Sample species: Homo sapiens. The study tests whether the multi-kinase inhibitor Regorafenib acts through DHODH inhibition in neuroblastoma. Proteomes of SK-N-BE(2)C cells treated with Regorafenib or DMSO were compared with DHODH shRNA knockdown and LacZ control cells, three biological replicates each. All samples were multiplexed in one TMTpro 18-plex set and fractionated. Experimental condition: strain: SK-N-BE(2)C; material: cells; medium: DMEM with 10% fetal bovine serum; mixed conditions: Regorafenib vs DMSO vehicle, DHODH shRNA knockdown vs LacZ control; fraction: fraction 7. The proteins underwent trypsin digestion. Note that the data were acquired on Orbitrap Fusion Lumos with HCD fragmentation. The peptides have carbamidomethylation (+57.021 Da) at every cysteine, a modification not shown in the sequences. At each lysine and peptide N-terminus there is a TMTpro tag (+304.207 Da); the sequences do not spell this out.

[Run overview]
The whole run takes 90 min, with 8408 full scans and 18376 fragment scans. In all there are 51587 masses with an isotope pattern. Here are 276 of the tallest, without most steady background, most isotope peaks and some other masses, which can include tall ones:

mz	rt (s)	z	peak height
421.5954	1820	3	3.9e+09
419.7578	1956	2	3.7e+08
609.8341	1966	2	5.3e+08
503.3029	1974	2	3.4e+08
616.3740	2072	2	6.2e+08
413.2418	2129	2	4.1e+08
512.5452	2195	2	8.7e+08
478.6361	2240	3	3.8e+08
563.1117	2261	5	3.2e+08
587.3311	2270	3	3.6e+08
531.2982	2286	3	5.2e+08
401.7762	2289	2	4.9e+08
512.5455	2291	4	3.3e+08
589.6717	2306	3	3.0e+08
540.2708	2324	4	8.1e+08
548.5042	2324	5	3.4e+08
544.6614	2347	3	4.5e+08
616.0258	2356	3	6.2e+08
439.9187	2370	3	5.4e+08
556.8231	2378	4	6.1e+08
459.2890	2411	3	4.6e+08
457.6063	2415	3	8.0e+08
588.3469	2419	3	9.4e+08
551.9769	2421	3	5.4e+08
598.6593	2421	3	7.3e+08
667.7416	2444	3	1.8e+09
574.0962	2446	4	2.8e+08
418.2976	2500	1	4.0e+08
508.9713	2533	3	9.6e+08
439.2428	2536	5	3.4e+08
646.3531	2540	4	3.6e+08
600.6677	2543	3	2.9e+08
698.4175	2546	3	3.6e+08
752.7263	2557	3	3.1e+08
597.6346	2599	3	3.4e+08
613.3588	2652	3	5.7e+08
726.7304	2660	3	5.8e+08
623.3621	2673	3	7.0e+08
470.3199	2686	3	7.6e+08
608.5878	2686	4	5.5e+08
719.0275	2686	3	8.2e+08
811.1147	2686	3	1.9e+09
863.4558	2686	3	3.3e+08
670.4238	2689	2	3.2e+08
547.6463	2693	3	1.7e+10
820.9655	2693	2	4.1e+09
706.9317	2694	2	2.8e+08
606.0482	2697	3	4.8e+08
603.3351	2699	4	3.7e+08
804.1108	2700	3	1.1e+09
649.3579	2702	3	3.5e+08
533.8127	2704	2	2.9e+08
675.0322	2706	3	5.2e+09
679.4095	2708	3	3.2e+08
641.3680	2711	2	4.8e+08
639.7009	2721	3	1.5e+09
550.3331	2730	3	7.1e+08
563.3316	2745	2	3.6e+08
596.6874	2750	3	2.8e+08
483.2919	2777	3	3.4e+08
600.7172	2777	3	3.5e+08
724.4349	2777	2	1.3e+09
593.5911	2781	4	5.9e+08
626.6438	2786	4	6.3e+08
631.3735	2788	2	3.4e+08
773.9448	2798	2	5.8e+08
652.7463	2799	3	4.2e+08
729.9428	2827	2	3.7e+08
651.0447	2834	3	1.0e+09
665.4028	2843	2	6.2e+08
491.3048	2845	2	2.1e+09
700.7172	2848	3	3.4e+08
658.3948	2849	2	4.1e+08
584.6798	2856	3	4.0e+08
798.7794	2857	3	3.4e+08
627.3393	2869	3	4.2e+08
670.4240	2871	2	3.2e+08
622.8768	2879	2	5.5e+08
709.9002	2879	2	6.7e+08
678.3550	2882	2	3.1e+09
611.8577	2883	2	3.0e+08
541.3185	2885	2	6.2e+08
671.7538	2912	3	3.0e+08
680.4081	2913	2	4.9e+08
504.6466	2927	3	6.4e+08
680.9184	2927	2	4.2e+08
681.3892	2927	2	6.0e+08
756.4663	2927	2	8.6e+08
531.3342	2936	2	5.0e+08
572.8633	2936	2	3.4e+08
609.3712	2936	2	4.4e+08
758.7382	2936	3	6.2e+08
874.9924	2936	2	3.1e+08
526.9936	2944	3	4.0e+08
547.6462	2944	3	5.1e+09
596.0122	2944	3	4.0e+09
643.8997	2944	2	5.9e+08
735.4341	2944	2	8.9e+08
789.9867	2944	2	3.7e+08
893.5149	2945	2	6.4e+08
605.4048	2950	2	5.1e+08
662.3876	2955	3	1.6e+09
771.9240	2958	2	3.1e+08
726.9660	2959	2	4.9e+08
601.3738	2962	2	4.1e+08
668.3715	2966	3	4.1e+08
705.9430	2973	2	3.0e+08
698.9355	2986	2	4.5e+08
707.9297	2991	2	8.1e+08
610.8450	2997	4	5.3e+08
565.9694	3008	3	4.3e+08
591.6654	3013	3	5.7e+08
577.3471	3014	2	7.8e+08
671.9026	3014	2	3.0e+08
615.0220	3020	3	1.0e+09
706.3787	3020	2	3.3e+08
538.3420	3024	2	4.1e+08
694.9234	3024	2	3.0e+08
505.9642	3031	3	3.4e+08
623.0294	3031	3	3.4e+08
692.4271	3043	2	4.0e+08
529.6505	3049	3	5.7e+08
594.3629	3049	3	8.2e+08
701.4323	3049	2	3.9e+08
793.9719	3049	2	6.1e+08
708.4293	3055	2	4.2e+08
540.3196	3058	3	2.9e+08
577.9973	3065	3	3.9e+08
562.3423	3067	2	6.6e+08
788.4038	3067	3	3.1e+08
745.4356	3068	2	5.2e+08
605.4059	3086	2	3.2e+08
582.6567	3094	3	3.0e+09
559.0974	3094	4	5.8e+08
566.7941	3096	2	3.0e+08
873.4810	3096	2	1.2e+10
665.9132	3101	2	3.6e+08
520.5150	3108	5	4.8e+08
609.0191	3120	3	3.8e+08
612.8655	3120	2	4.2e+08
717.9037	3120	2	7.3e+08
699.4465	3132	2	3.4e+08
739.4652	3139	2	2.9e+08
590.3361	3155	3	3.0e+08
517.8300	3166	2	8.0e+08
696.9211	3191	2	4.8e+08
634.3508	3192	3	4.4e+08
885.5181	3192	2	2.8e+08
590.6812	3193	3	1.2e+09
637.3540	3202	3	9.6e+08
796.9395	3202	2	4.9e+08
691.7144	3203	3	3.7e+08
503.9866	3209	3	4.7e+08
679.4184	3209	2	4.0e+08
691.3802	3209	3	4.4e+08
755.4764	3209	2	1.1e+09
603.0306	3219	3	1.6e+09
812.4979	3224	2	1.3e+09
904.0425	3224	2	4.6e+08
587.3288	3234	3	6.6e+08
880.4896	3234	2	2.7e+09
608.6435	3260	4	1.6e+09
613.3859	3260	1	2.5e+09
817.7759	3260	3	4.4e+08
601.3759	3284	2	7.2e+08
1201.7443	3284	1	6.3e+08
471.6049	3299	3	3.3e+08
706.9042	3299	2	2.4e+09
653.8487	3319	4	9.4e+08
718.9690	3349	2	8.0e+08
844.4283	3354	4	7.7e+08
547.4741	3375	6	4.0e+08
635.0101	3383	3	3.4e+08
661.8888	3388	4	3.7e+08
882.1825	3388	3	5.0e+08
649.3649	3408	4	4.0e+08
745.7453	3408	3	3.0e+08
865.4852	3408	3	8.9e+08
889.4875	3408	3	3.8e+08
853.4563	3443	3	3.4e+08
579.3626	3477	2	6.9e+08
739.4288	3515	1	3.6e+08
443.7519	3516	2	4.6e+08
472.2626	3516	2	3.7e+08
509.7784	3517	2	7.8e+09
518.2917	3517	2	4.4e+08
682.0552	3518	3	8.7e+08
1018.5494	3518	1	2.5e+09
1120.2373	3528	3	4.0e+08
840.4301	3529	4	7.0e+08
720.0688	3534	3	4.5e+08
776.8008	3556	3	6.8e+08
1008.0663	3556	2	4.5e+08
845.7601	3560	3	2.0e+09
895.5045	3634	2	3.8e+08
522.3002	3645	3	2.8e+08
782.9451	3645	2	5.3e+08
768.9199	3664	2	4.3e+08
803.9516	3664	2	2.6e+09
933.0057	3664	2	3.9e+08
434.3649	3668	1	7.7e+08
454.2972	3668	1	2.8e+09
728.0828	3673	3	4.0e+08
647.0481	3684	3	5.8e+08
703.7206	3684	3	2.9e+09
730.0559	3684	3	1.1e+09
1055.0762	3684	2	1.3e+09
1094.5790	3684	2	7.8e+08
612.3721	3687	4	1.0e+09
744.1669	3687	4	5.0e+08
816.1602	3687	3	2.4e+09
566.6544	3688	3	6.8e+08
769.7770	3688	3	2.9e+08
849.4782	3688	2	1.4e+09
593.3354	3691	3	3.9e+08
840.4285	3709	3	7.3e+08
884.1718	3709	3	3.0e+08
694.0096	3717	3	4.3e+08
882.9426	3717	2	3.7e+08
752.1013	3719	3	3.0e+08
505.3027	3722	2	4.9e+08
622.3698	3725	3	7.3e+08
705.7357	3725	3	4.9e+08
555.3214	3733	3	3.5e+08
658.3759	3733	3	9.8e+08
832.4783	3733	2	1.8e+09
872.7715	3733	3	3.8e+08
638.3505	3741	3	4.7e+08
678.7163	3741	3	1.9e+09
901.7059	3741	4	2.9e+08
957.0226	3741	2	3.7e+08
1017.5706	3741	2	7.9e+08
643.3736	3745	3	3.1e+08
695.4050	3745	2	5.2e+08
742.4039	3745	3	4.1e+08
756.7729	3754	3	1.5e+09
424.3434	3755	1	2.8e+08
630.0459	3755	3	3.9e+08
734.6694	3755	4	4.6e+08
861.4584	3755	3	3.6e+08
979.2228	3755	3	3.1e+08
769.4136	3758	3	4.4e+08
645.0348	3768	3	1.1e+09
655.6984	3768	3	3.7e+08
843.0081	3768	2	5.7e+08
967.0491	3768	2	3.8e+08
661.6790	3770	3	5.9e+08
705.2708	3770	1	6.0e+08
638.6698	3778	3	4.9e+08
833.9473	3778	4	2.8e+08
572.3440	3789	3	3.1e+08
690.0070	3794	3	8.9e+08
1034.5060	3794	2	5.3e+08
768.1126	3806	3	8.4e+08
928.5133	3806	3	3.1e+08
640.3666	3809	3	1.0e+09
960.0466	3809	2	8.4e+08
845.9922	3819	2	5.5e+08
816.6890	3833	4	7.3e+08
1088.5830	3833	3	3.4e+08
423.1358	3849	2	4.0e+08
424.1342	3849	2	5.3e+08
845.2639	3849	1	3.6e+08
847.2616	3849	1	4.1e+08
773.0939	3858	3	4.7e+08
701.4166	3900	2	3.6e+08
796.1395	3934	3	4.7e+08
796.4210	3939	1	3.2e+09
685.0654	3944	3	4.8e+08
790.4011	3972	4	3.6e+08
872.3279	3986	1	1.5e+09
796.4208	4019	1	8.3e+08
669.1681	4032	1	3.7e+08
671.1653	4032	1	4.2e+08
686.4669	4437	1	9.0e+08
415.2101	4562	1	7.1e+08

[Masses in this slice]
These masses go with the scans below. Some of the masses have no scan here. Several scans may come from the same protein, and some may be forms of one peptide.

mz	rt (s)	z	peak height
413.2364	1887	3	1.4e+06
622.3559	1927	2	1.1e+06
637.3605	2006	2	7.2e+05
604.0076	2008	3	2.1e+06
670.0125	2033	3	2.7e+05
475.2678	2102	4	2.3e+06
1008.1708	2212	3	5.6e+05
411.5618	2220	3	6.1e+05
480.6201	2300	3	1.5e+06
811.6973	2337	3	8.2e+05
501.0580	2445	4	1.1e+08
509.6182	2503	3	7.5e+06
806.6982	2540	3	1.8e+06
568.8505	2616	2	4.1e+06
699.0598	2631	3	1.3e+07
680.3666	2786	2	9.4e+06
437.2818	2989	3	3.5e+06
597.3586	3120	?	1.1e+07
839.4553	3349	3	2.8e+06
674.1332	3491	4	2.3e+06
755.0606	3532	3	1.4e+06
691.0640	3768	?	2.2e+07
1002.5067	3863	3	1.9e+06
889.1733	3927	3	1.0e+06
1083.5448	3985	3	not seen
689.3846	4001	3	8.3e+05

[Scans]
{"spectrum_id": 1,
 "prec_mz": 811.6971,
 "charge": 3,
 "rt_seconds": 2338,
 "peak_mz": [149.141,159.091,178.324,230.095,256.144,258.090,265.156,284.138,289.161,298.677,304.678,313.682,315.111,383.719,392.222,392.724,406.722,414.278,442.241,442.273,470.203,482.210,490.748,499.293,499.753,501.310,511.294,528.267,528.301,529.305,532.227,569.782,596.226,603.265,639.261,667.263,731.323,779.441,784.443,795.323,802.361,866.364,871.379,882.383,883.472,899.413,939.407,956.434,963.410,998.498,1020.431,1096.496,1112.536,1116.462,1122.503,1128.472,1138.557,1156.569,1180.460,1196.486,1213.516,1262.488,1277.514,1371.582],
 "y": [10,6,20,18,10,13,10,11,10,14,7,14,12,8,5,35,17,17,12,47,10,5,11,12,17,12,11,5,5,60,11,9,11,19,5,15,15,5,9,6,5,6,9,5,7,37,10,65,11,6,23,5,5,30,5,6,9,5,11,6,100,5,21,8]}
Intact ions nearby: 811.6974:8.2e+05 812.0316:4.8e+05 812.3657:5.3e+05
Sequence: HSPWADGTPCGPAQACM[+15.9949]GGR
Confidence: 0.99
Protein: A disintegrin and metalloproteinase with thrombospondin motifs 4 (ADAMTS4, O75173)
Annotated peaks: immonium W 159.091, PC-CO internal 230.095, PW-CO internal 256.144, PC internal 258.090, b2²⁺ 265.156, PW internal 284.138, y3 289.161, b3-H2O²⁺ 304.678, b3²⁺ 313.682, PCG internal 315.111, b4²⁺ 406.722, a1 414.278, b5²⁺ 442.241, b1 442.273, PWAD internal 470.203, y9²⁺ 482.210, b6-H2O²⁺ 490.748, b6²⁺ 499.753, a2 501.310, b2-H2O 511.294, b7²⁺ 528.267, b2 529.305, y5-CH4SO 532.227, b8-H2O²⁺ 569.782, y5 596.226, y6-CH4SO 603.265, y12²⁺ 639.261, y6 667.263, y7-CH4SO 731.323, y7 795.323, y8-CH4SO 802.361, y8 866.364, b5 883.472, y9-CH4SO 899.413, y10-CH4SO 956.434, y9 963.410, b6 998.498, y10 1020.431, y11-CH4SO 1116.462, b8-H2O 1138.557, b8 1156.569, y11 1180.460, y12-CH4SO 1213.516, y12 1277.514, y14-CH4SO 1371.582

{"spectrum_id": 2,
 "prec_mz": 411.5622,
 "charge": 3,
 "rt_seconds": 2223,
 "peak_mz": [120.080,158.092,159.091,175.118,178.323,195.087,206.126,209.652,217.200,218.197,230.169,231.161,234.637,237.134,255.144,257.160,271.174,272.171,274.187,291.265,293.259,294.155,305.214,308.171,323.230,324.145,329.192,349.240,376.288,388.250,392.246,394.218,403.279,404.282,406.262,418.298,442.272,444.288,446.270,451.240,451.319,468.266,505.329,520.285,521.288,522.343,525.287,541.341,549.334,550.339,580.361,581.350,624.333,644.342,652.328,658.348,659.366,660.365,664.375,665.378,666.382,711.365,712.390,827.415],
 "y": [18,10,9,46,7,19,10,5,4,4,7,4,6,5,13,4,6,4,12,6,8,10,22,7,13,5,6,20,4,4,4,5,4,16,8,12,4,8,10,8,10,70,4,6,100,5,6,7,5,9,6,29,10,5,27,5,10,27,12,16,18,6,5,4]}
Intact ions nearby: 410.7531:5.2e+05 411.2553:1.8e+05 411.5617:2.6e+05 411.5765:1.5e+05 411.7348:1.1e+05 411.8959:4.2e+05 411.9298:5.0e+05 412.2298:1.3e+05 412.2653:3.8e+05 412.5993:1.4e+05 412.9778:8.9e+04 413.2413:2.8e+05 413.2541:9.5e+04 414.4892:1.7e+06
Sequence: TDMLGHVR
Confidence: 0.99
Protein: tRNA (guanine(27)-N(2))-dimethyltransferase (TRMT1L, Q7Z2T5)
Annotated peaks: y1-NH3 158.092, y1 175.118, GH internal 195.087, y3²⁺ 206.126, y4²⁺ 234.637, HV internal 237.134, y2-NH3 257.160, y2 274.187, GHV internal 294.155, intact tag 305.214, LGH internal 308.171, y3-NH3 394.218, b1 406.262, y4-NH3 451.240, y4 468.266, b2 521.288, y5 581.350, a3 624.333, b3 652.328, y6 712.390, y7 827.415

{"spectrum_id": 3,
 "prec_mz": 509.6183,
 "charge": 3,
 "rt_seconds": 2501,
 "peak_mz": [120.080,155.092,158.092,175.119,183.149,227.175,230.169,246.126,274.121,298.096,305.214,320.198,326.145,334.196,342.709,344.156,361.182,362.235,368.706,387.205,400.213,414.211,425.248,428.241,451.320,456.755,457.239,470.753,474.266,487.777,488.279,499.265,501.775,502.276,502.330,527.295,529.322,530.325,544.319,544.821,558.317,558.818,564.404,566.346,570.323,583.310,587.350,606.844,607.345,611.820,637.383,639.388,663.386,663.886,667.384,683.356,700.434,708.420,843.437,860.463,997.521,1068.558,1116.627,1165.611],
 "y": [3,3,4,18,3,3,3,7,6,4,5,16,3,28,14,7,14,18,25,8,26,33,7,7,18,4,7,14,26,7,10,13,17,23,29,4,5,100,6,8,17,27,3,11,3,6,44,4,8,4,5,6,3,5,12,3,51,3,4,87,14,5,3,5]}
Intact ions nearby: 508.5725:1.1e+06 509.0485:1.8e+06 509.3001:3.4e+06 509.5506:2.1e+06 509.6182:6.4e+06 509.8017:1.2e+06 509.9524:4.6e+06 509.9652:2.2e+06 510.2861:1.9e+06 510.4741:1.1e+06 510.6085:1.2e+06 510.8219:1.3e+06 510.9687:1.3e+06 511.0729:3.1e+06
Sequence: GPAHCLLLGER
Confidence: 0.99
Protein: Nicotinate-nucleotide pyrophosphorylase [carboxylating] (QPRT, Q15274)
Annotated peaks: y1-NH3 158.092, y1 175.119, LL internal 227.175, CL-CO internal 246.126, CL internal 274.121, HC internal 298.096, intact tag 305.214, b4²⁺ 334.196, y3-NH3 344.156, y3 361.182, b1 362.235, CLL internal 387.205, b5²⁺ 414.211, y4-NH3 457.239, b6²⁺ 470.753, y4 474.266, y8²⁺ 499.265, a3 502.330, b7²⁺ 527.295, b3 530.325, y5-NH3 570.323, y10²⁺ 583.310, y5 587.350, a4 639.388, b4 667.384, y6 700.434, y7-NH3 843.437, y7 860.463, y8 997.521, y9 1068.558, y10 1165.611

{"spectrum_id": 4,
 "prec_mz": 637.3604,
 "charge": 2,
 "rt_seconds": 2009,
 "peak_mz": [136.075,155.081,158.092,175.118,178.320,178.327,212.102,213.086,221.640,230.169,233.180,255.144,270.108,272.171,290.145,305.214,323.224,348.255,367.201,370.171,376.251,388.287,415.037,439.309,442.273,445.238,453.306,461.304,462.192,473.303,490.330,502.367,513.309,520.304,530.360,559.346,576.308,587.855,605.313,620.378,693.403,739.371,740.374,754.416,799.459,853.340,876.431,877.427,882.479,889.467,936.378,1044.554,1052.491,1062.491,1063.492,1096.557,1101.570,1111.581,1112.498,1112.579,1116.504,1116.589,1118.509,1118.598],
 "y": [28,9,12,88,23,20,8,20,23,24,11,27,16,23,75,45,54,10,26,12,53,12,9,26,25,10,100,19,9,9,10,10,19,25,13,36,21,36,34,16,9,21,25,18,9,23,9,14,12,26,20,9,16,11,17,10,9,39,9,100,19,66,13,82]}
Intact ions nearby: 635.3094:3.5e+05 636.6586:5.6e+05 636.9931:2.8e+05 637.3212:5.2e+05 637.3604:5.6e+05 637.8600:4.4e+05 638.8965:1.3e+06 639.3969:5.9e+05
Sequence: SGAPSQGIPR
Confidence: 0.99
Protein: Zinc finger protein GLI2 (GLI2, P10070)
Annotated peaks: y1-NH3 158.092, y1 175.118, y2-NH3 255.144, y2 272.171, intact tag 305.214, y4 442.273, b3 520.304, y7 754.416, y9 882.479, b7 889.467

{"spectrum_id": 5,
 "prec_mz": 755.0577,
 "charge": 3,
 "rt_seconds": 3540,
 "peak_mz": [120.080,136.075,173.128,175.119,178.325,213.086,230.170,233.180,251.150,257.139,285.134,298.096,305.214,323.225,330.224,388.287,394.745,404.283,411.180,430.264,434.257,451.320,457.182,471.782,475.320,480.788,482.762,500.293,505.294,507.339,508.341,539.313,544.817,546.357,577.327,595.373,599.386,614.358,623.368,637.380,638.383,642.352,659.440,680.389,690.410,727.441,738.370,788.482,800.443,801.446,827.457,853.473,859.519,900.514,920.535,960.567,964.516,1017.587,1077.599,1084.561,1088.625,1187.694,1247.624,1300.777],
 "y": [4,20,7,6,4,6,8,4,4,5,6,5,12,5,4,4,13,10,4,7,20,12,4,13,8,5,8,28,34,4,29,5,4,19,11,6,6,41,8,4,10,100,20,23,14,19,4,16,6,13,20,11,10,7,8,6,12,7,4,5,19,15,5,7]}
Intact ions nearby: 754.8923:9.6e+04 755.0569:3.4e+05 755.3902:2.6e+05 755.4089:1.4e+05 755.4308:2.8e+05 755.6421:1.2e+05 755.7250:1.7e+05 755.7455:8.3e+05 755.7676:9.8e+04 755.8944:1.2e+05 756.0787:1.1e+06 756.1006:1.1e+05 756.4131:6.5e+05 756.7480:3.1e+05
Sequence: GNTLYVYGEDM[+15.9949]TPTLLR
Confidence: 0.90
Protein: Negative elongation factor E (NELFE, P18615)
Annotated peaks: immonium Y 136.075, y1 175.119, intact tag 305.214, b3 577.327, y5 599.386, b4 690.410, b5 853.473, y10-CH4SO 1084.561, y11-CH4SO 1247.624
Probably mixed in: FSVYVTESQPDLSGK [z=3] - y1 451.320, y2 508.341, b2 539.313, y3 595.373, b3 638.383, b4 801.446, b5 900.514, y6 920.535

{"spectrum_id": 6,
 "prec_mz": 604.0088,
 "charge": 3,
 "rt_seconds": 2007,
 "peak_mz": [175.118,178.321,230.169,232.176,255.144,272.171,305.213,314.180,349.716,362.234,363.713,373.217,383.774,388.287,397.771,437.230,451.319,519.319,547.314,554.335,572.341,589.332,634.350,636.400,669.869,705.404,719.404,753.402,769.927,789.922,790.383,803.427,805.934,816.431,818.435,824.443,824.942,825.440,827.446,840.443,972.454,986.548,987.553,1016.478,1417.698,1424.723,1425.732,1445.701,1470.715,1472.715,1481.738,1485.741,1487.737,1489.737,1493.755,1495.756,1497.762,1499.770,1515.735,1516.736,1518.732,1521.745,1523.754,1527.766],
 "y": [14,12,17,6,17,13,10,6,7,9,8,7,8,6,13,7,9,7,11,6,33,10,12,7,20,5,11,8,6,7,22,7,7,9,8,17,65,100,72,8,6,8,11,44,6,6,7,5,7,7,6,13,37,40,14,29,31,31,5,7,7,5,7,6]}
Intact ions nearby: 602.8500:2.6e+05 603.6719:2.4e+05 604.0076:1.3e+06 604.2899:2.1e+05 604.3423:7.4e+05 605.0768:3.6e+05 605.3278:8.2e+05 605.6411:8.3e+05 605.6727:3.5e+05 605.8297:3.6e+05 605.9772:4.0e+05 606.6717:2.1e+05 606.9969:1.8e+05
Sequence: GKPESCAVTPR
Confidence: 0.99
Protein: Activating signal cointegrator 1 complex subunit 3 (ASCC3, Q8N3C0)
Annotated peaks: y1 175.118, y2-NH3 255.144, y2 272.171, intact tag 305.213, b1 362.234, y3 373.217, b2²⁺ 397.771, b5²⁺ 554.335, b6²⁺ 634.350, b7²⁺ 669.869, b8²⁺ 719.404, b9²⁺ 769.927, y7 790.383, y9 1016.478

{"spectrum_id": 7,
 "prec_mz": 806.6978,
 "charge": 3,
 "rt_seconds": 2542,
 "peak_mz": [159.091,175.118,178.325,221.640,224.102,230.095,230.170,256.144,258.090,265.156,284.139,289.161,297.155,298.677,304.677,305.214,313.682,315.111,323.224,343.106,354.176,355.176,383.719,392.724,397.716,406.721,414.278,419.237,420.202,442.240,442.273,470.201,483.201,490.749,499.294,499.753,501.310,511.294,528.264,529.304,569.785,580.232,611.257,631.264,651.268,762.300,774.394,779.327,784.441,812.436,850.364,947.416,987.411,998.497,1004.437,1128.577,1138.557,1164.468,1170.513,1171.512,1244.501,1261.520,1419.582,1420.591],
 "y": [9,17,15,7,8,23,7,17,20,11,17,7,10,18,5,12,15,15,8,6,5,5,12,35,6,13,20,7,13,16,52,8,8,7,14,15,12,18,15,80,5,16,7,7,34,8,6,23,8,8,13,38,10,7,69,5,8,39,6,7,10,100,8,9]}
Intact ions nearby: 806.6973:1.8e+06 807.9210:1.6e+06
Sequence: HSPWADGTPCGPAQACMGGR isolated at M+1
Confidence: 0.99
Protein: A disintegrin and metalloproteinase with thrombospondin motifs 4 (ADAMTS4, O75173)
Annotated peaks: immonium W 159.091, y1 175.118, b1²⁺ 221.640, PC-CO internal 230.095, PW-CO internal 256.144, PC internal 258.090, b2²⁺ 265.156, PW internal 284.139, y3 289.161, PAQ internal 297.155, b3-H2O²⁺ 304.677, intact tag 305.214, b3²⁺ 313.682, PCG internal 315.111, GPAQ internal 354.176, PWA internal 355.176, b4-H2O²⁺ 397.716, b4²⁺ 406.721, a1 414.278, y4 420.202, b5²⁺ 442.240, b1 442.273, PWAD internal 470.201, PCGPA internal 483.201, b6-H2O²⁺ 490.749, b6²⁺ 499.753, a2 501.310, b2-H2O 511.294, b7²⁺ 528.264, b2 529.304, b8-H2O²⁺ 569.785, y5 580.232, PCGPAQ internal 611.257, y12²⁺ 631.264, y6 651.268, y7-NH3 762.300, y7 779.327, a4 784.441, b4 812.436, y8 850.364, y9 947.416, y10-NH3 987.411, b6 998.497, y10 1004.437, b8-H2O 1138.557, y11 1164.468, y12-NH3 1244.501, y12 1261.520, y14 1419.582, y14 13C 1420.591

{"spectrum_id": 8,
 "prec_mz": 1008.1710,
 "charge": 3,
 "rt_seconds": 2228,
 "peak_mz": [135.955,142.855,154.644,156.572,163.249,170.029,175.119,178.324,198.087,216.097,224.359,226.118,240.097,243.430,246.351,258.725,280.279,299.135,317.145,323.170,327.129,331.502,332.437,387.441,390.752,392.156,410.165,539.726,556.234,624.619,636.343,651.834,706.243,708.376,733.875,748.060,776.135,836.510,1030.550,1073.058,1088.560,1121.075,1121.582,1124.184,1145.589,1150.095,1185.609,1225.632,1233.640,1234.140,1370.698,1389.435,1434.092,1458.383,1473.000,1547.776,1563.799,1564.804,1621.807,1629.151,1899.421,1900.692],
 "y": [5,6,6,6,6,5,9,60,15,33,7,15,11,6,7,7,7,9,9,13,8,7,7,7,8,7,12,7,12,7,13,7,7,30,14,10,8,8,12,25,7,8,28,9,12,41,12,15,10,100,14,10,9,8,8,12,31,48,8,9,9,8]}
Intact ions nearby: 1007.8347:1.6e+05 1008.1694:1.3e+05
Sequence: unassigned

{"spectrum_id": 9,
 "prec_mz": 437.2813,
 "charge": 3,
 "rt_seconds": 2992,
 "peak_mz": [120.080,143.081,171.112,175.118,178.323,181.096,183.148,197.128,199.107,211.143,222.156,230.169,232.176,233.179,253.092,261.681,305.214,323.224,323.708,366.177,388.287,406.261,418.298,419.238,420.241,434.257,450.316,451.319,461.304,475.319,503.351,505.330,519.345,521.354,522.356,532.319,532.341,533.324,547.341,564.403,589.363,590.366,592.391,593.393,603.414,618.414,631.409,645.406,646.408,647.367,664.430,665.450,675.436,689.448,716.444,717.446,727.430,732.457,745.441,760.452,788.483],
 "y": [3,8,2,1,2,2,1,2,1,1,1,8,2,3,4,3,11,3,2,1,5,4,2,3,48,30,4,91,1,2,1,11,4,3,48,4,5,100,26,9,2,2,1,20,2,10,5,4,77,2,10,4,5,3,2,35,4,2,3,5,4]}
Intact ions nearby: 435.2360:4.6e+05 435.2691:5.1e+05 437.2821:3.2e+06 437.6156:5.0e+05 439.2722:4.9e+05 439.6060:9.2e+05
Sequence: DIIAAAK
Confidence: 0.80
Other contenders: DLLAAAK (prob. 0.20)
The I/L forms fit the peaks equally well.
Protein: Vinculin (VCL, P18206) (or a close relative)
Annotated peaks, taking the likeliest candidate: AA internal 143.081, y2²⁺ 261.681, intact tag 305.214, b1 420.241, y1 451.319, a2 505.330, y2 522.356, b2 533.324, y3 593.393, a3 618.414, b3 646.408, y4 664.430, a4 689.448, b4 717.446, b5 788.483

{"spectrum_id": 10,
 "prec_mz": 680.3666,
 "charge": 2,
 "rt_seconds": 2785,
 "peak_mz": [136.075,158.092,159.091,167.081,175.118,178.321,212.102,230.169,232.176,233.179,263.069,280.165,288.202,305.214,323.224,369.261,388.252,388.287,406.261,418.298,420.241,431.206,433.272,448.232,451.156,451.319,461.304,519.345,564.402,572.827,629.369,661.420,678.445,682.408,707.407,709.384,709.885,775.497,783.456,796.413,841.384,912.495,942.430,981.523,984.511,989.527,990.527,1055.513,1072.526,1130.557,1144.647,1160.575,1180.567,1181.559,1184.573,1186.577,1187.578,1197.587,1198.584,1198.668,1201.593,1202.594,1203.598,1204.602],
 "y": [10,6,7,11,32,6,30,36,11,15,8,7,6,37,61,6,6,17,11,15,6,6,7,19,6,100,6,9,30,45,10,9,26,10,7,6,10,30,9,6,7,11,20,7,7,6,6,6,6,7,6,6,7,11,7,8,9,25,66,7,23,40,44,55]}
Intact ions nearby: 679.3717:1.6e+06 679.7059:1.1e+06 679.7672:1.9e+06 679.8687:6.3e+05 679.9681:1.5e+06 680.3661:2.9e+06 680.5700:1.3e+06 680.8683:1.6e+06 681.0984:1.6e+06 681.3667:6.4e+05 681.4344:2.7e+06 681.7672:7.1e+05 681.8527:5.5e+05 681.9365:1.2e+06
Sequence: LTYTECLR
Confidence: 0.99
Protein: Serine-protein kinase ATM (ATM, Q13315)
Annotated peaks: immonium Y 136.075, y1-NH3 158.092, y1 175.118, y2 288.202, intact tag 305.214, b1 418.298, y3-NH3 431.206, y3 448.232, b2 519.345, b3 682.408, b4 783.456, y6 841.384, b5 912.495, y7 942.430, b6 1072.526

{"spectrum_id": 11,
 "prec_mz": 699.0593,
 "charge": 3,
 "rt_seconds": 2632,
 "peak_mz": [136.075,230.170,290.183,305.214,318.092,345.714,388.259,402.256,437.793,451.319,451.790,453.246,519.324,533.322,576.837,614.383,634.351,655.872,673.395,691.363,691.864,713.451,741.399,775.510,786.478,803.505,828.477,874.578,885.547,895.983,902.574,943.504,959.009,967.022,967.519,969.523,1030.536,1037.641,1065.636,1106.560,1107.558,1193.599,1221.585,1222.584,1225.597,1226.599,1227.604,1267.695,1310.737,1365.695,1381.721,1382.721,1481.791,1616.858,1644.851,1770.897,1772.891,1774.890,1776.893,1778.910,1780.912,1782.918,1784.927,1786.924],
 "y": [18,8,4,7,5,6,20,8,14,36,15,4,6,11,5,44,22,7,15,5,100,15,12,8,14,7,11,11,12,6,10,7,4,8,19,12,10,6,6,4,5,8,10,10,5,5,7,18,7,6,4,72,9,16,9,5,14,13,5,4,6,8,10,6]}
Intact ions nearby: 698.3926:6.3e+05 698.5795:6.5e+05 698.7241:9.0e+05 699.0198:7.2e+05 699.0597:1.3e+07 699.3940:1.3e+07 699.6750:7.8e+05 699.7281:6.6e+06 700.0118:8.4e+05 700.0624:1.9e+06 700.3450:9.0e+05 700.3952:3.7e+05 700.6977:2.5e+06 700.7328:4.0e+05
Sequence: RTQIVYSDDVYK
Confidence: 0.99
Protein: Negative elongation factor E (NELFE, P18615)
Annotated peaks: immonium Y 136.075, intact tag 305.214, SDD internal 318.092, b3²⁺ 345.714, b4²⁺ 402.256, y1 451.319, b5²⁺ 451.790, b6²⁺ 533.322, b7²⁺ 576.837, y2 614.383, b8²⁺ 634.351, b3-NH3 673.395, b9²⁺ 691.864, y3 713.451, b10²⁺ 741.399, a4 775.510, b4-NH3 786.478, b4 803.505, y4 828.477, a5 874.578, b5-NH3 885.547, b5 902.574, y5 943.504, y6 1030.536, a6 1037.641, b6 1065.636, y7 1193.599, b8 1267.695, b9-NH3 1365.695, b9 1382.721, b10 1481.791, y11-H2O 1616.858, b11 1644.851

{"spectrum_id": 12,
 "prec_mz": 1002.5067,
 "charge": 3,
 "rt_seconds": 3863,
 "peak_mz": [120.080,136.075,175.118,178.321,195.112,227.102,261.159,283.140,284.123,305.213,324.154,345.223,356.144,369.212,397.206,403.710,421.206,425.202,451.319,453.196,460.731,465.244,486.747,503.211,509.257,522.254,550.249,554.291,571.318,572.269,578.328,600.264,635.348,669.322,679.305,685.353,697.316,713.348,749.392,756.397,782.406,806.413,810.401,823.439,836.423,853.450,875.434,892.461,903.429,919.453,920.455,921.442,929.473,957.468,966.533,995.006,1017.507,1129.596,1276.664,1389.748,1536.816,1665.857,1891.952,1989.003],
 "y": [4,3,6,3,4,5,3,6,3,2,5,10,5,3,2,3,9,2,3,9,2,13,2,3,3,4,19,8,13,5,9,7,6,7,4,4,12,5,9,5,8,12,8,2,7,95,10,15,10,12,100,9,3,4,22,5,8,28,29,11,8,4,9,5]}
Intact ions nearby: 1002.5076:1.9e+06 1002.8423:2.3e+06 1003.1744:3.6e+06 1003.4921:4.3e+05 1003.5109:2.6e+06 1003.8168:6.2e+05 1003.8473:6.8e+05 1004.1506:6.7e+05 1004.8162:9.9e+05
Sequence: CLGNGNPPPEEFLFYLPGQPEGIR
Confidence: 0.99
Protein: CD166 antigen (ALCAM, Q13740)
Annotated peaks: immonium F 120.080, immonium Y 136.075, y1 175.118, PP internal 195.112, PE internal 227.102, FL internal 261.159, PGQ internal 283.140, PEG internal 284.123, intact tag 305.213, PPE internal 324.154, y3 345.223, PEE internal 356.144, PEGI internal 397.206, PPPE internal 421.206, PPEE internal 453.196, b1 465.244, PEEF internal 503.211, PPPEE internal 550.249, y5-NH3 554.291, y5 571.318, b2 578.328, PPEEF internal 600.264, b3 635.348, PPPEEF internal 697.316, PPEEFL internal 713.348, b4 749.392, y7 756.397, b5 806.413, y8-NH3 836.423, y8 853.450, a6 892.461, b6-NH3 903.429, b6 920.455, y9 966.533, y17²⁺ 995.006, b7 1017.507, y10 1129.596, y11 1276.664, y12 1389.748, y13 1536.816, y14 1665.857, y16 1891.952, y17 1989.003

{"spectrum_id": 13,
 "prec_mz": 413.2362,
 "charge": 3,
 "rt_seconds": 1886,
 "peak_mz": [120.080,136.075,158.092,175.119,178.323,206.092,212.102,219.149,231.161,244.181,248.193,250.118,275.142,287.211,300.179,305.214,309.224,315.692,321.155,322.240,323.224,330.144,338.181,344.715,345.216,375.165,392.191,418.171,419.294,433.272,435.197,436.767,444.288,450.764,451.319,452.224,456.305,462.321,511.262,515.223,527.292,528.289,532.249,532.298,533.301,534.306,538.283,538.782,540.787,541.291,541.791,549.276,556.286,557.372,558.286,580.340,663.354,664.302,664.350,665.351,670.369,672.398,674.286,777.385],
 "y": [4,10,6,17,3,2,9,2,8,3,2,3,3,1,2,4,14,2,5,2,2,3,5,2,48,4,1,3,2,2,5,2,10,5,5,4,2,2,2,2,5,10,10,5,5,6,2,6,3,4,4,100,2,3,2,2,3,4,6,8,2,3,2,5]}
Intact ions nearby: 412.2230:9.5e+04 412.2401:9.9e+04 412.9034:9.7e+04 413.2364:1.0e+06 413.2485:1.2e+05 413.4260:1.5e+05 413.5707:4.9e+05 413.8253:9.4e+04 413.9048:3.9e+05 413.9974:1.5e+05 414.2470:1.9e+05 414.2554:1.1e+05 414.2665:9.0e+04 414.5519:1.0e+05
Sequence: RIDPNYR
Confidence: 0.99
Protein: Triacylglycerol hydrolase DDHD2 (DDHD2, O94830)
Annotated peaks: immonium Y 136.075, y1-NH3 158.092, y1 175.119, PN internal 212.102, b1²⁺ 231.161, y4²⁺ 275.142, intact tag 305.214, y2-NH3 321.155, y2 338.181, b3²⁺ 345.216, PNY internal 375.165, y3-NH3 435.197, b5²⁺ 450.764, y3 452.224, y4-NH3 532.249, b6²⁺ 532.298, y4 549.276, b2-NH3 557.372, y5 664.302, b3-NH3 672.398, y6 777.385

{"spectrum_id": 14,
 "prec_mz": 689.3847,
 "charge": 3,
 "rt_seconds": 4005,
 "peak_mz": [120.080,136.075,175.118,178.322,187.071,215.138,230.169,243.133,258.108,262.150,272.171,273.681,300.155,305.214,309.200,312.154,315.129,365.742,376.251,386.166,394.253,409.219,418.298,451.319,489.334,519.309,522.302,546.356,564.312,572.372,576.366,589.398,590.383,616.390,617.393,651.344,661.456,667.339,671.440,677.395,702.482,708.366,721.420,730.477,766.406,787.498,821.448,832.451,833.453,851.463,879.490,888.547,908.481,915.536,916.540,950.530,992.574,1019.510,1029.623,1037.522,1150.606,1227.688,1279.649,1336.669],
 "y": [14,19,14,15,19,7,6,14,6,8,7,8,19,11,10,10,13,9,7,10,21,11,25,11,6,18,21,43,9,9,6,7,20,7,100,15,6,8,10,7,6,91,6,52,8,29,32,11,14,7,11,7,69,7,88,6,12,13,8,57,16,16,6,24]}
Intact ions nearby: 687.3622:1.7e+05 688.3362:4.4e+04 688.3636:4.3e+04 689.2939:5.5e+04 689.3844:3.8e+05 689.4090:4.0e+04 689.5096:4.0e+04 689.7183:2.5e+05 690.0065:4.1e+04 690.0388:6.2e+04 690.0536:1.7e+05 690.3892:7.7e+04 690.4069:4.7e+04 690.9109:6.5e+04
Sequence: LQAIGELESIGELFSR
Confidence: 0.99
Protein: Serine-protein kinase ATM (ATM, Q13315)
Annotated peaks: immonium F 120.080, y1 175.118, GE internal 187.071, EL-CO internal 215.138, EL internal 243.133, y2 262.150, IGE internal 300.155, intact tag 305.214, y3 409.219, b1 418.298, y4 522.302, b2 546.356, a3 589.398, b3 617.393, y5 651.344, a4 702.482, y6 708.366, b4 730.477, b5 787.498, y7 821.448, a6 888.547, y8 908.481, b6 916.540, y9-H2O 1019.510, b7 1029.623, y9 1037.522, y10 1150.606, b9-H2O 1227.688, y11 1279.649, y12 1336.669

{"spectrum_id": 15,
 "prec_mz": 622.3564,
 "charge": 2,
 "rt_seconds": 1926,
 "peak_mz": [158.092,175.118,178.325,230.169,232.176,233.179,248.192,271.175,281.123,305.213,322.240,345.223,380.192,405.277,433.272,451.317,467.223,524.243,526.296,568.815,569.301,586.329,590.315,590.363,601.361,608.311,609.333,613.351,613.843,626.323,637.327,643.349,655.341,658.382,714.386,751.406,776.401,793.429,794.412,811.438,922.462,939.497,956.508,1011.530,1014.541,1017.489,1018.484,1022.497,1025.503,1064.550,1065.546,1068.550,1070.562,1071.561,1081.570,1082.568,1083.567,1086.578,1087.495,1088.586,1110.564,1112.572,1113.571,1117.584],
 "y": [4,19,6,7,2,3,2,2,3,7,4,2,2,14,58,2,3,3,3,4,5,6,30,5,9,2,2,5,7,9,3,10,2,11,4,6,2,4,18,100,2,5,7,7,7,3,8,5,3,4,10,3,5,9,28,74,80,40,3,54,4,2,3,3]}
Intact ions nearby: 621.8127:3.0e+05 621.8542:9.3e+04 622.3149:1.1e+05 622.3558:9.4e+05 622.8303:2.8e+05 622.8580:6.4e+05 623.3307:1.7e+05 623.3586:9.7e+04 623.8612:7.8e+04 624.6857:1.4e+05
Sequence: QPAGPGSGIR
Confidence: 0.99
Protein: Inactive C-alpha-formylglycine-generating enzyme 2 (SUMF2, Q8NBJ7)
Annotated peaks: y1-NH3 158.092, y1 175.118, y2-NH3 271.175, intact tag 305.213, y3 345.223, PAGPG internal 380.192, a1 405.277, b1 433.272, PAGPGS internal 467.223, y6-NH3 569.301, y6 586.329, b3 601.361, parent-H2O²⁺ 613.351, parent-NH3²⁺ 613.843, y7-NH3 626.323, y7 643.349, b4 658.382, y8 714.386, y9-H2O 793.429, y9-NH3 794.412, y9 811.438, b8 956.508

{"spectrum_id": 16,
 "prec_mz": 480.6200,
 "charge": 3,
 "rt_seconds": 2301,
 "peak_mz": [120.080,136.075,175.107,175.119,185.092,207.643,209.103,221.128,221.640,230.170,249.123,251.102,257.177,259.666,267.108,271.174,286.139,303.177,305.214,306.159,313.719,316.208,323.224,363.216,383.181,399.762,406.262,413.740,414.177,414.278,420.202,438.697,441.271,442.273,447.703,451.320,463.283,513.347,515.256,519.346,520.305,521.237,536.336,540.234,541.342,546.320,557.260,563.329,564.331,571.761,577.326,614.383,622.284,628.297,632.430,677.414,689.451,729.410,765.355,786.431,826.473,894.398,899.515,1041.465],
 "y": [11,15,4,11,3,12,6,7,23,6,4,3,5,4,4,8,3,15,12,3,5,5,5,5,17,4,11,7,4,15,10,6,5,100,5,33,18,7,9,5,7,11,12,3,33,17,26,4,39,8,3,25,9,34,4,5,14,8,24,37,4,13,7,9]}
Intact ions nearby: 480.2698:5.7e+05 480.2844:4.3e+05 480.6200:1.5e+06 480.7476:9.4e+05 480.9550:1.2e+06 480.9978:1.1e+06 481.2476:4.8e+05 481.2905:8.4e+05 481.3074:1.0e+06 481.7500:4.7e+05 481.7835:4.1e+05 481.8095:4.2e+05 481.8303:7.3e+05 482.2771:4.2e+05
Sequence: HVIGDYK
Confidence: 0.99
Protein: Non-structural maintenance of chromosomes element 3 homolog (NSMCE3, Q96MG7)
Annotated peaks: immonium Y 136.075, b1²⁺ 221.640, b2²⁺ 271.174, IGD internal 286.139, intact tag 305.214, b5²⁺ 413.740, a1 414.278, b1 442.273, y1 451.320, a2 513.347, b2 541.342, y2 614.383, y3 729.410, y4 786.431, b5 826.473, y5 899.515
Probably mixed in: TGTITTFEHAHNMR [z=4] - y1 175.119, y2 306.159, y3 420.202, b2 463.283, y4 557.260, b3 564.331, y5 628.297, b4 677.414, y6 765.355, y7 894.398, y8 1041.465

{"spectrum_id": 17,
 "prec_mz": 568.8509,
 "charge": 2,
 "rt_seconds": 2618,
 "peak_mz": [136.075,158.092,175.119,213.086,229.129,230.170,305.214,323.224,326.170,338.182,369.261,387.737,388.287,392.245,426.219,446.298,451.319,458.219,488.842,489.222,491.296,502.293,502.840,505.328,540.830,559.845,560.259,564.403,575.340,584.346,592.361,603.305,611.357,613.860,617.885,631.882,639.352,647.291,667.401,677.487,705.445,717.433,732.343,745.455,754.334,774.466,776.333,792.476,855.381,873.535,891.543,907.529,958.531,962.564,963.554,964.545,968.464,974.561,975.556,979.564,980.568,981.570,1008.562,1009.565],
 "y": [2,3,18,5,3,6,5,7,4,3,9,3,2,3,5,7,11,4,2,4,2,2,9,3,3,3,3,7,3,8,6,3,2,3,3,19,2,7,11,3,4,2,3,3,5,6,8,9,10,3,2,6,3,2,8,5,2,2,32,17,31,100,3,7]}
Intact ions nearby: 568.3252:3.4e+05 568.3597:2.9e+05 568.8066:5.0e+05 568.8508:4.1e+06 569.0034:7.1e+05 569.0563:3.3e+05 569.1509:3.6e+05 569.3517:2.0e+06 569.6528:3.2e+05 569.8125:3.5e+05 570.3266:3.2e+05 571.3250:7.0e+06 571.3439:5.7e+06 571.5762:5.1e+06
Sequence: SISISVAR
Confidence: 0.90
Protein: Keratin, type II cytoskeletal 1 (KRT1, P04264) (or a close relative), a common contaminant
Annotated peaks: y1-NH3 158.092, y1 175.119, y2-NH3 229.129, intact tag 305.214, b1 392.245, b2 505.328, parent-H2O²⁺ 559.845, b3 592.361, b4 705.445, y7 745.455, b5-H2O 774.466, b5 792.476, b6-H2O 873.535, b6 891.543

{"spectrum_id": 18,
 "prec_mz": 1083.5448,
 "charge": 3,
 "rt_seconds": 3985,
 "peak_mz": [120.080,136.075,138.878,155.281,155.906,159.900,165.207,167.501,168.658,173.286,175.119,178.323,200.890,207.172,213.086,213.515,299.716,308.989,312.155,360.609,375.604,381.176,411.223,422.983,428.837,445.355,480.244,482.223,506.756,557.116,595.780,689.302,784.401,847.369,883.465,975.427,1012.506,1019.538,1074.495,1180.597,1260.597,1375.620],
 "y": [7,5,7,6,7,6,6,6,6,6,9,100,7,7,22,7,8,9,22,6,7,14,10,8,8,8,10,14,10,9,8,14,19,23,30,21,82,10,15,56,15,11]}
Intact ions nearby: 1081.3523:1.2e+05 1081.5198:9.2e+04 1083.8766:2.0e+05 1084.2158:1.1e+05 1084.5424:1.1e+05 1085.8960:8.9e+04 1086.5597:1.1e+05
Sequence: TACFVEPAPDVVAVLDSVVQGTGPACER
Confidence: 0.90
Protein: Plexin-D1 (PLXND1, Q9Y4D7)
Annotated peaks: immonium F 120.080, y1 175.119, PD internal 213.086, PDV internal 312.155, PAPD internal 381.176, PDVV internal 411.223, PAPDV internal 480.244, y6 689.302, b4 784.401, y8 847.369, b5 883.465, y9 975.427, b6 1012.506, y10 1074.495, b8 1180.597, y12 1260.597, y13 1375.620

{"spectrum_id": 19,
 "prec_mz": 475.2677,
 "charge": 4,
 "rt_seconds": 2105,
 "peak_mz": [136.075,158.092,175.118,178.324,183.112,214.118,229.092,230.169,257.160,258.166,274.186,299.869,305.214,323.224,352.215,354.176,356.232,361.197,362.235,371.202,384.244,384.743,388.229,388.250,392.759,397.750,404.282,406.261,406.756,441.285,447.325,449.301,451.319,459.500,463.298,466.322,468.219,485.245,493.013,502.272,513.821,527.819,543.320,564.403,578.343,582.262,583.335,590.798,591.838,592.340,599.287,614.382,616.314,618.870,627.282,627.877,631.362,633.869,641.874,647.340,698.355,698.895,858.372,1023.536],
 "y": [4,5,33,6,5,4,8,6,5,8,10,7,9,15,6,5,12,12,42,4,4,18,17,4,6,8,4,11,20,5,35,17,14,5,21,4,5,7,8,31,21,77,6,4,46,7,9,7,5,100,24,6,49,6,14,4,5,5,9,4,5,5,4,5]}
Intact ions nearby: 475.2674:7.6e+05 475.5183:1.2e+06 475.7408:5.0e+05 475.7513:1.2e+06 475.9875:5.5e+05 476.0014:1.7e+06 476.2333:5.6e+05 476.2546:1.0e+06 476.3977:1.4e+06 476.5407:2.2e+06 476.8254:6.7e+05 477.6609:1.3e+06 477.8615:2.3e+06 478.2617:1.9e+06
Sequence: RLHTLEEVNNNVR
Confidence: 0.99
Protein: ADP-ribosylation factor-binding protein GGA3 (GGA3, Q9NZ52)
Annotated peaks: y1-NH3 158.092, y1 175.118, VN internal 214.118, NN internal 229.092, y2-NH3 257.160, y2 274.186, intact tag 305.214, b6³⁺ 352.215, b3²⁺ 356.232, y3-NH3 371.202, y3 388.229, b4-H2O²⁺ 397.750, b4²⁺ 406.756, b5²⁺ 463.298, y4-NH3 485.245, y4 502.272, b6²⁺ 527.819, b7-H2O²⁺ 583.335, b7²⁺ 592.340, y5-NH3 599.287, y5 616.314, b8²⁺ 641.874, y6-NH3 698.355, b9²⁺ 698.895

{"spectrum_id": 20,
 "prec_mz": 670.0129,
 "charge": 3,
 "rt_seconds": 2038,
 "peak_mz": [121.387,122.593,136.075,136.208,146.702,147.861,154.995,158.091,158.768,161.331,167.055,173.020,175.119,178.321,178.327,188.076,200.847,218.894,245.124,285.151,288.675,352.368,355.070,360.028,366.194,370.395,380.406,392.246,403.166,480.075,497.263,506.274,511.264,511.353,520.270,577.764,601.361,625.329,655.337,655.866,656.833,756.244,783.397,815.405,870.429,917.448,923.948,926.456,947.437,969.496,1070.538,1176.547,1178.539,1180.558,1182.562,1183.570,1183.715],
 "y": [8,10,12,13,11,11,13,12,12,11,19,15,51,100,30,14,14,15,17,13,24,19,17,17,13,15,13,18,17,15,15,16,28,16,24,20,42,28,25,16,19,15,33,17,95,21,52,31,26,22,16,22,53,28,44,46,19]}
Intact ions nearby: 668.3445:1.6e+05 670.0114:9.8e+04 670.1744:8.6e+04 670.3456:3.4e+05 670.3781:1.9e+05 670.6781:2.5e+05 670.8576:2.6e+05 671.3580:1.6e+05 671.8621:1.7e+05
Sequence: RDSSTSTVSSAYTVSR
Confidence: 0.98
Protein: Zinc finger protein GLI2 (GLI2, P10070)
Annotated peaks: immonium Y 136.075, y1-NH3 158.091, y1 175.119, y2-NH3 245.124, b2²⁺ 288.675, b7-H2O²⁺ 511.264, b7²⁺ 520.270, y5 625.329, b10²⁺ 656.833, y7 783.397, b13-H2O²⁺ 815.405, y8 870.429, y9 969.496, y10 1070.538

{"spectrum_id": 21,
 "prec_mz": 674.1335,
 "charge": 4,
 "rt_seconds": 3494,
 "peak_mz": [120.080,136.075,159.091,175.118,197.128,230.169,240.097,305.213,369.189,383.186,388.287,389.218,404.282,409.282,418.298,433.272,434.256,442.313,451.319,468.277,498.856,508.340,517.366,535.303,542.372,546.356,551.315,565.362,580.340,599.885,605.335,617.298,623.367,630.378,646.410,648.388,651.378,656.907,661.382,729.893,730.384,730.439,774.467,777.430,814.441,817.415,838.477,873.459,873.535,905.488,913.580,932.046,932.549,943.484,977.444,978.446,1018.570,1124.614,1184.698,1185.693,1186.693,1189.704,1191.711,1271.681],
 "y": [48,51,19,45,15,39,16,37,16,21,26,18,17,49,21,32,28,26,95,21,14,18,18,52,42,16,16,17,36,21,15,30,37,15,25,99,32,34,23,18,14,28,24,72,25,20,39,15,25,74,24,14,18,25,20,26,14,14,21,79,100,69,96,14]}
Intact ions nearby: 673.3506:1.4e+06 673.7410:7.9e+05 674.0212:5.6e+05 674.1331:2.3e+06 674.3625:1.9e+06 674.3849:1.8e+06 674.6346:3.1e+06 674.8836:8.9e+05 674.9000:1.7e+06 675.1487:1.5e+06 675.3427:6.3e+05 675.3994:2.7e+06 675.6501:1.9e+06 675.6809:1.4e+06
Sequence: ETLEQLSEFNDSLKK
Confidence: 0.99
Protein: Protein LZIC (LZIC, Q8WZA0)
Annotated peaks: immonium F 120.080, intact tag 305.213, b1 434.256, y2²⁺ 442.313, y1 451.319, y3²⁺ 498.856, b2 535.303, y4²⁺ 542.372, y5²⁺ 599.885, b3-H2O 630.378, b3 648.388, y6²⁺ 656.907, y7²⁺ 730.439, b4 777.430, y9²⁺ 838.477, b5 905.488, b6 1018.570

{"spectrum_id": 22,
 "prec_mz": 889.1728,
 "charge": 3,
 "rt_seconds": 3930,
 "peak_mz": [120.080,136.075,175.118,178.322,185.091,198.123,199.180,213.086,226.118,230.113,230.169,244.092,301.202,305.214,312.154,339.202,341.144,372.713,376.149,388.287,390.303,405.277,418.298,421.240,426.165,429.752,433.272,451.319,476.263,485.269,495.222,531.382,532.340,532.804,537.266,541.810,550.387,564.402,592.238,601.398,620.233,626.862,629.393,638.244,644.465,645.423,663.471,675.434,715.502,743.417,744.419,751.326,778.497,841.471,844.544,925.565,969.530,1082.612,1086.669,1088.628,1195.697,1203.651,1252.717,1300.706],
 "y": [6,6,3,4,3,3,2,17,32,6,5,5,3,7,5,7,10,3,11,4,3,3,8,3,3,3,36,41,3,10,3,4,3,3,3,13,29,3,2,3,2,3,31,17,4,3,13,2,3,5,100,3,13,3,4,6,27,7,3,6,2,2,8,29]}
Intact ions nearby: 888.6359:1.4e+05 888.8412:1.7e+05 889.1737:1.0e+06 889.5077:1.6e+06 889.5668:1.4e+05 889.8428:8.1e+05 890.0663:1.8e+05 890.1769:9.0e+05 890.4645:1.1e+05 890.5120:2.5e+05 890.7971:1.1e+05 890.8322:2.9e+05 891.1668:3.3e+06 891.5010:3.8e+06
Sequence: QPVDPQLLGIPDYFDIVK
Confidence: 0.99
Protein: Histone acetyltransferase p300 (EP300, Q09472) (or a close relative)
Annotated peaks: immonium F 120.080, immonium Y 136.075, DP-CO internal 185.091, PQ-CO internal 198.123, DP internal 213.086, PQ internal 226.118, intact tag 305.214, PVD internal 312.154, PQL internal 339.202, DPQ internal 341.144, PDY internal 376.149, a1 405.277, DYF internal 426.165, b1 433.272, y1 451.319, PVDPQ internal 537.266, y2 550.387, a3 601.398, b3 629.393, PDYFD internal 638.244, y3 663.471, b4 744.419, PDYFDI internal 751.326, y4 778.497, b5 841.471, y5 925.565, b6 969.530, b7 1082.612, y6 1088.628, b8 1195.697, y7 1203.651, b9 1252.717, y8 1300.706

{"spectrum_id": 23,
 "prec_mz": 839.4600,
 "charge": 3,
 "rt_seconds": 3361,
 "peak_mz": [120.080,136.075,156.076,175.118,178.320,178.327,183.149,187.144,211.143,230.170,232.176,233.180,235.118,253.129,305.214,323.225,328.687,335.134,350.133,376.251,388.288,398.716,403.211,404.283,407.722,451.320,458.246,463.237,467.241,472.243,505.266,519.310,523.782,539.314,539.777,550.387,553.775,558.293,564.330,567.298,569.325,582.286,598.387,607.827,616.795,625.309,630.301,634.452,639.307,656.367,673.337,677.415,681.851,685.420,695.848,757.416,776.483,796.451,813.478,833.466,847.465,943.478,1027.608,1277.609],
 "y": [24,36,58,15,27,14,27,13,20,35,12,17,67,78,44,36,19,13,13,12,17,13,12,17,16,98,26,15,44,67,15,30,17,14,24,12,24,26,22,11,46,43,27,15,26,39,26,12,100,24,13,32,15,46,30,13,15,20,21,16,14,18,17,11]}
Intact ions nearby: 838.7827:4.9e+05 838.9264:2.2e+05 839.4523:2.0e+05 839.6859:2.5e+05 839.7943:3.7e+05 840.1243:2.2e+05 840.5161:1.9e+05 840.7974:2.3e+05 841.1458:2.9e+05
Sequence: VDHTGEYGNLVTIQSFK
Confidence: 0.99
Protein: Serine-protein kinase ATM (ATM, Q13315)
Annotated peaks: immonium F 120.080, immonium Y 136.075, intact tag 305.214, b3²⁺ 328.687, YGN internal 335.134, GEY internal 350.133, b5-H2O²⁺ 398.716, b1 404.283, b5²⁺ 407.722, y1 451.320, b6-H2O²⁺ 463.237, b6²⁺ 472.243, b2 519.310, b7²⁺ 553.775, b8²⁺ 582.286, y2 598.387, b9-H2O²⁺ 630.301, b9²⁺ 639.307, b3 656.367, y3 685.420, b10²⁺ 695.848, b4 757.416, y4-NH3 796.451, y4 813.478, b6 943.478, y6 1027.608, b9 1277.609

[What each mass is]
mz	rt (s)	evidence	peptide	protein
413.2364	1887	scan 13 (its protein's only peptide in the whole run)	RIDPNYR	DDHD2 (rests on one peptide)
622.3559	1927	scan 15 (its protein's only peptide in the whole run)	QPAGPGSGIR	SUMF2 (rests on one peptide)
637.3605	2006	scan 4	SGAPSQGIPR	GLI2
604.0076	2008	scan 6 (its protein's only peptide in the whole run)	GKPESCAVTPR	ASCC3 (rests on one peptide)
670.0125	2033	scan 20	RDSSTSTVSSAYTVSR	GLI2
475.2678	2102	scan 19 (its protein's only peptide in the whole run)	RLHTLEEVNNNVR	GGA3 (rests on one peptide)
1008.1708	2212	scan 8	no label	-
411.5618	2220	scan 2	TDMLGHVR	TRMT1L
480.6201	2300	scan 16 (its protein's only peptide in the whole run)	HVIGDYK	NSMCE3 (rests on one peptide)
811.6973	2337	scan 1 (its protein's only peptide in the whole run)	HSPWADGTPCGPAQACM[+15.9949]GGR	ADAMTS4 (rests on one peptide)
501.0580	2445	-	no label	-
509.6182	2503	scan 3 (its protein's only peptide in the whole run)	GPAHCLLLGER	QPRT (rests on one peptide)
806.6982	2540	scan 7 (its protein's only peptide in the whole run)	HSPWADGTPCGPAQACMGGR isolated at M+1	ADAMTS4 (rests on one peptide)
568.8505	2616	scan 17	SISISVAR	KRT1 (or a close relative), a contaminant
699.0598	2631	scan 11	RTQIVYSDDVYK	NELFE
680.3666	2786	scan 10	LTYTECLR	ATM
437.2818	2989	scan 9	DIIAAAK (I or L uncertain)	VCL (or a close relative)
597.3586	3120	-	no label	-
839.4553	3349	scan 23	VDHTGEYGNLVTIQSFK	ATM
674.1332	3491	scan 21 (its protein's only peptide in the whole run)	ETLEQLSEFNDSLKK	LZIC (rests on one peptide)
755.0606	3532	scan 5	GNTLYVYGEDM[+15.9949]TPTLLR	NELFE
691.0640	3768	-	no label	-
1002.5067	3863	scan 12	CLGNGNPPPEEFLFYLPGQPEGIR	ALCAM
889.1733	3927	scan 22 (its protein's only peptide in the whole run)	QPVDPQLLGIPDYFDIVK	EP300 (or a close relative) (rests on one peptide)
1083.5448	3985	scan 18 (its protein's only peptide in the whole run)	TACFVEPAPDVVAVLDSVVQGTGPACER	PLXND1 (rests on one peptide)
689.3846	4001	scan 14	LQAIGELESIGELFSR	ATM

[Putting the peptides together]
- Scans 4 and 20: 2 peptides of Zinc finger protein GLI2 (GLI2, P10070). These scans cover residues 806-821 and 1209-1218 of its 1586 residues.
- Scans 5 and 11: 2 peptides of Negative elongation factor E (NELFE, P18615). These scans cover residues 261-277 and 362-373 of its 380 residues.
- Scans 10, 14 and 23: 3 peptides of Serine-protein kinase ATM (ATM, Q13315). These scans cover residues 2176-2191, 2332-2339 and 2671-2687 of its 3056 residues.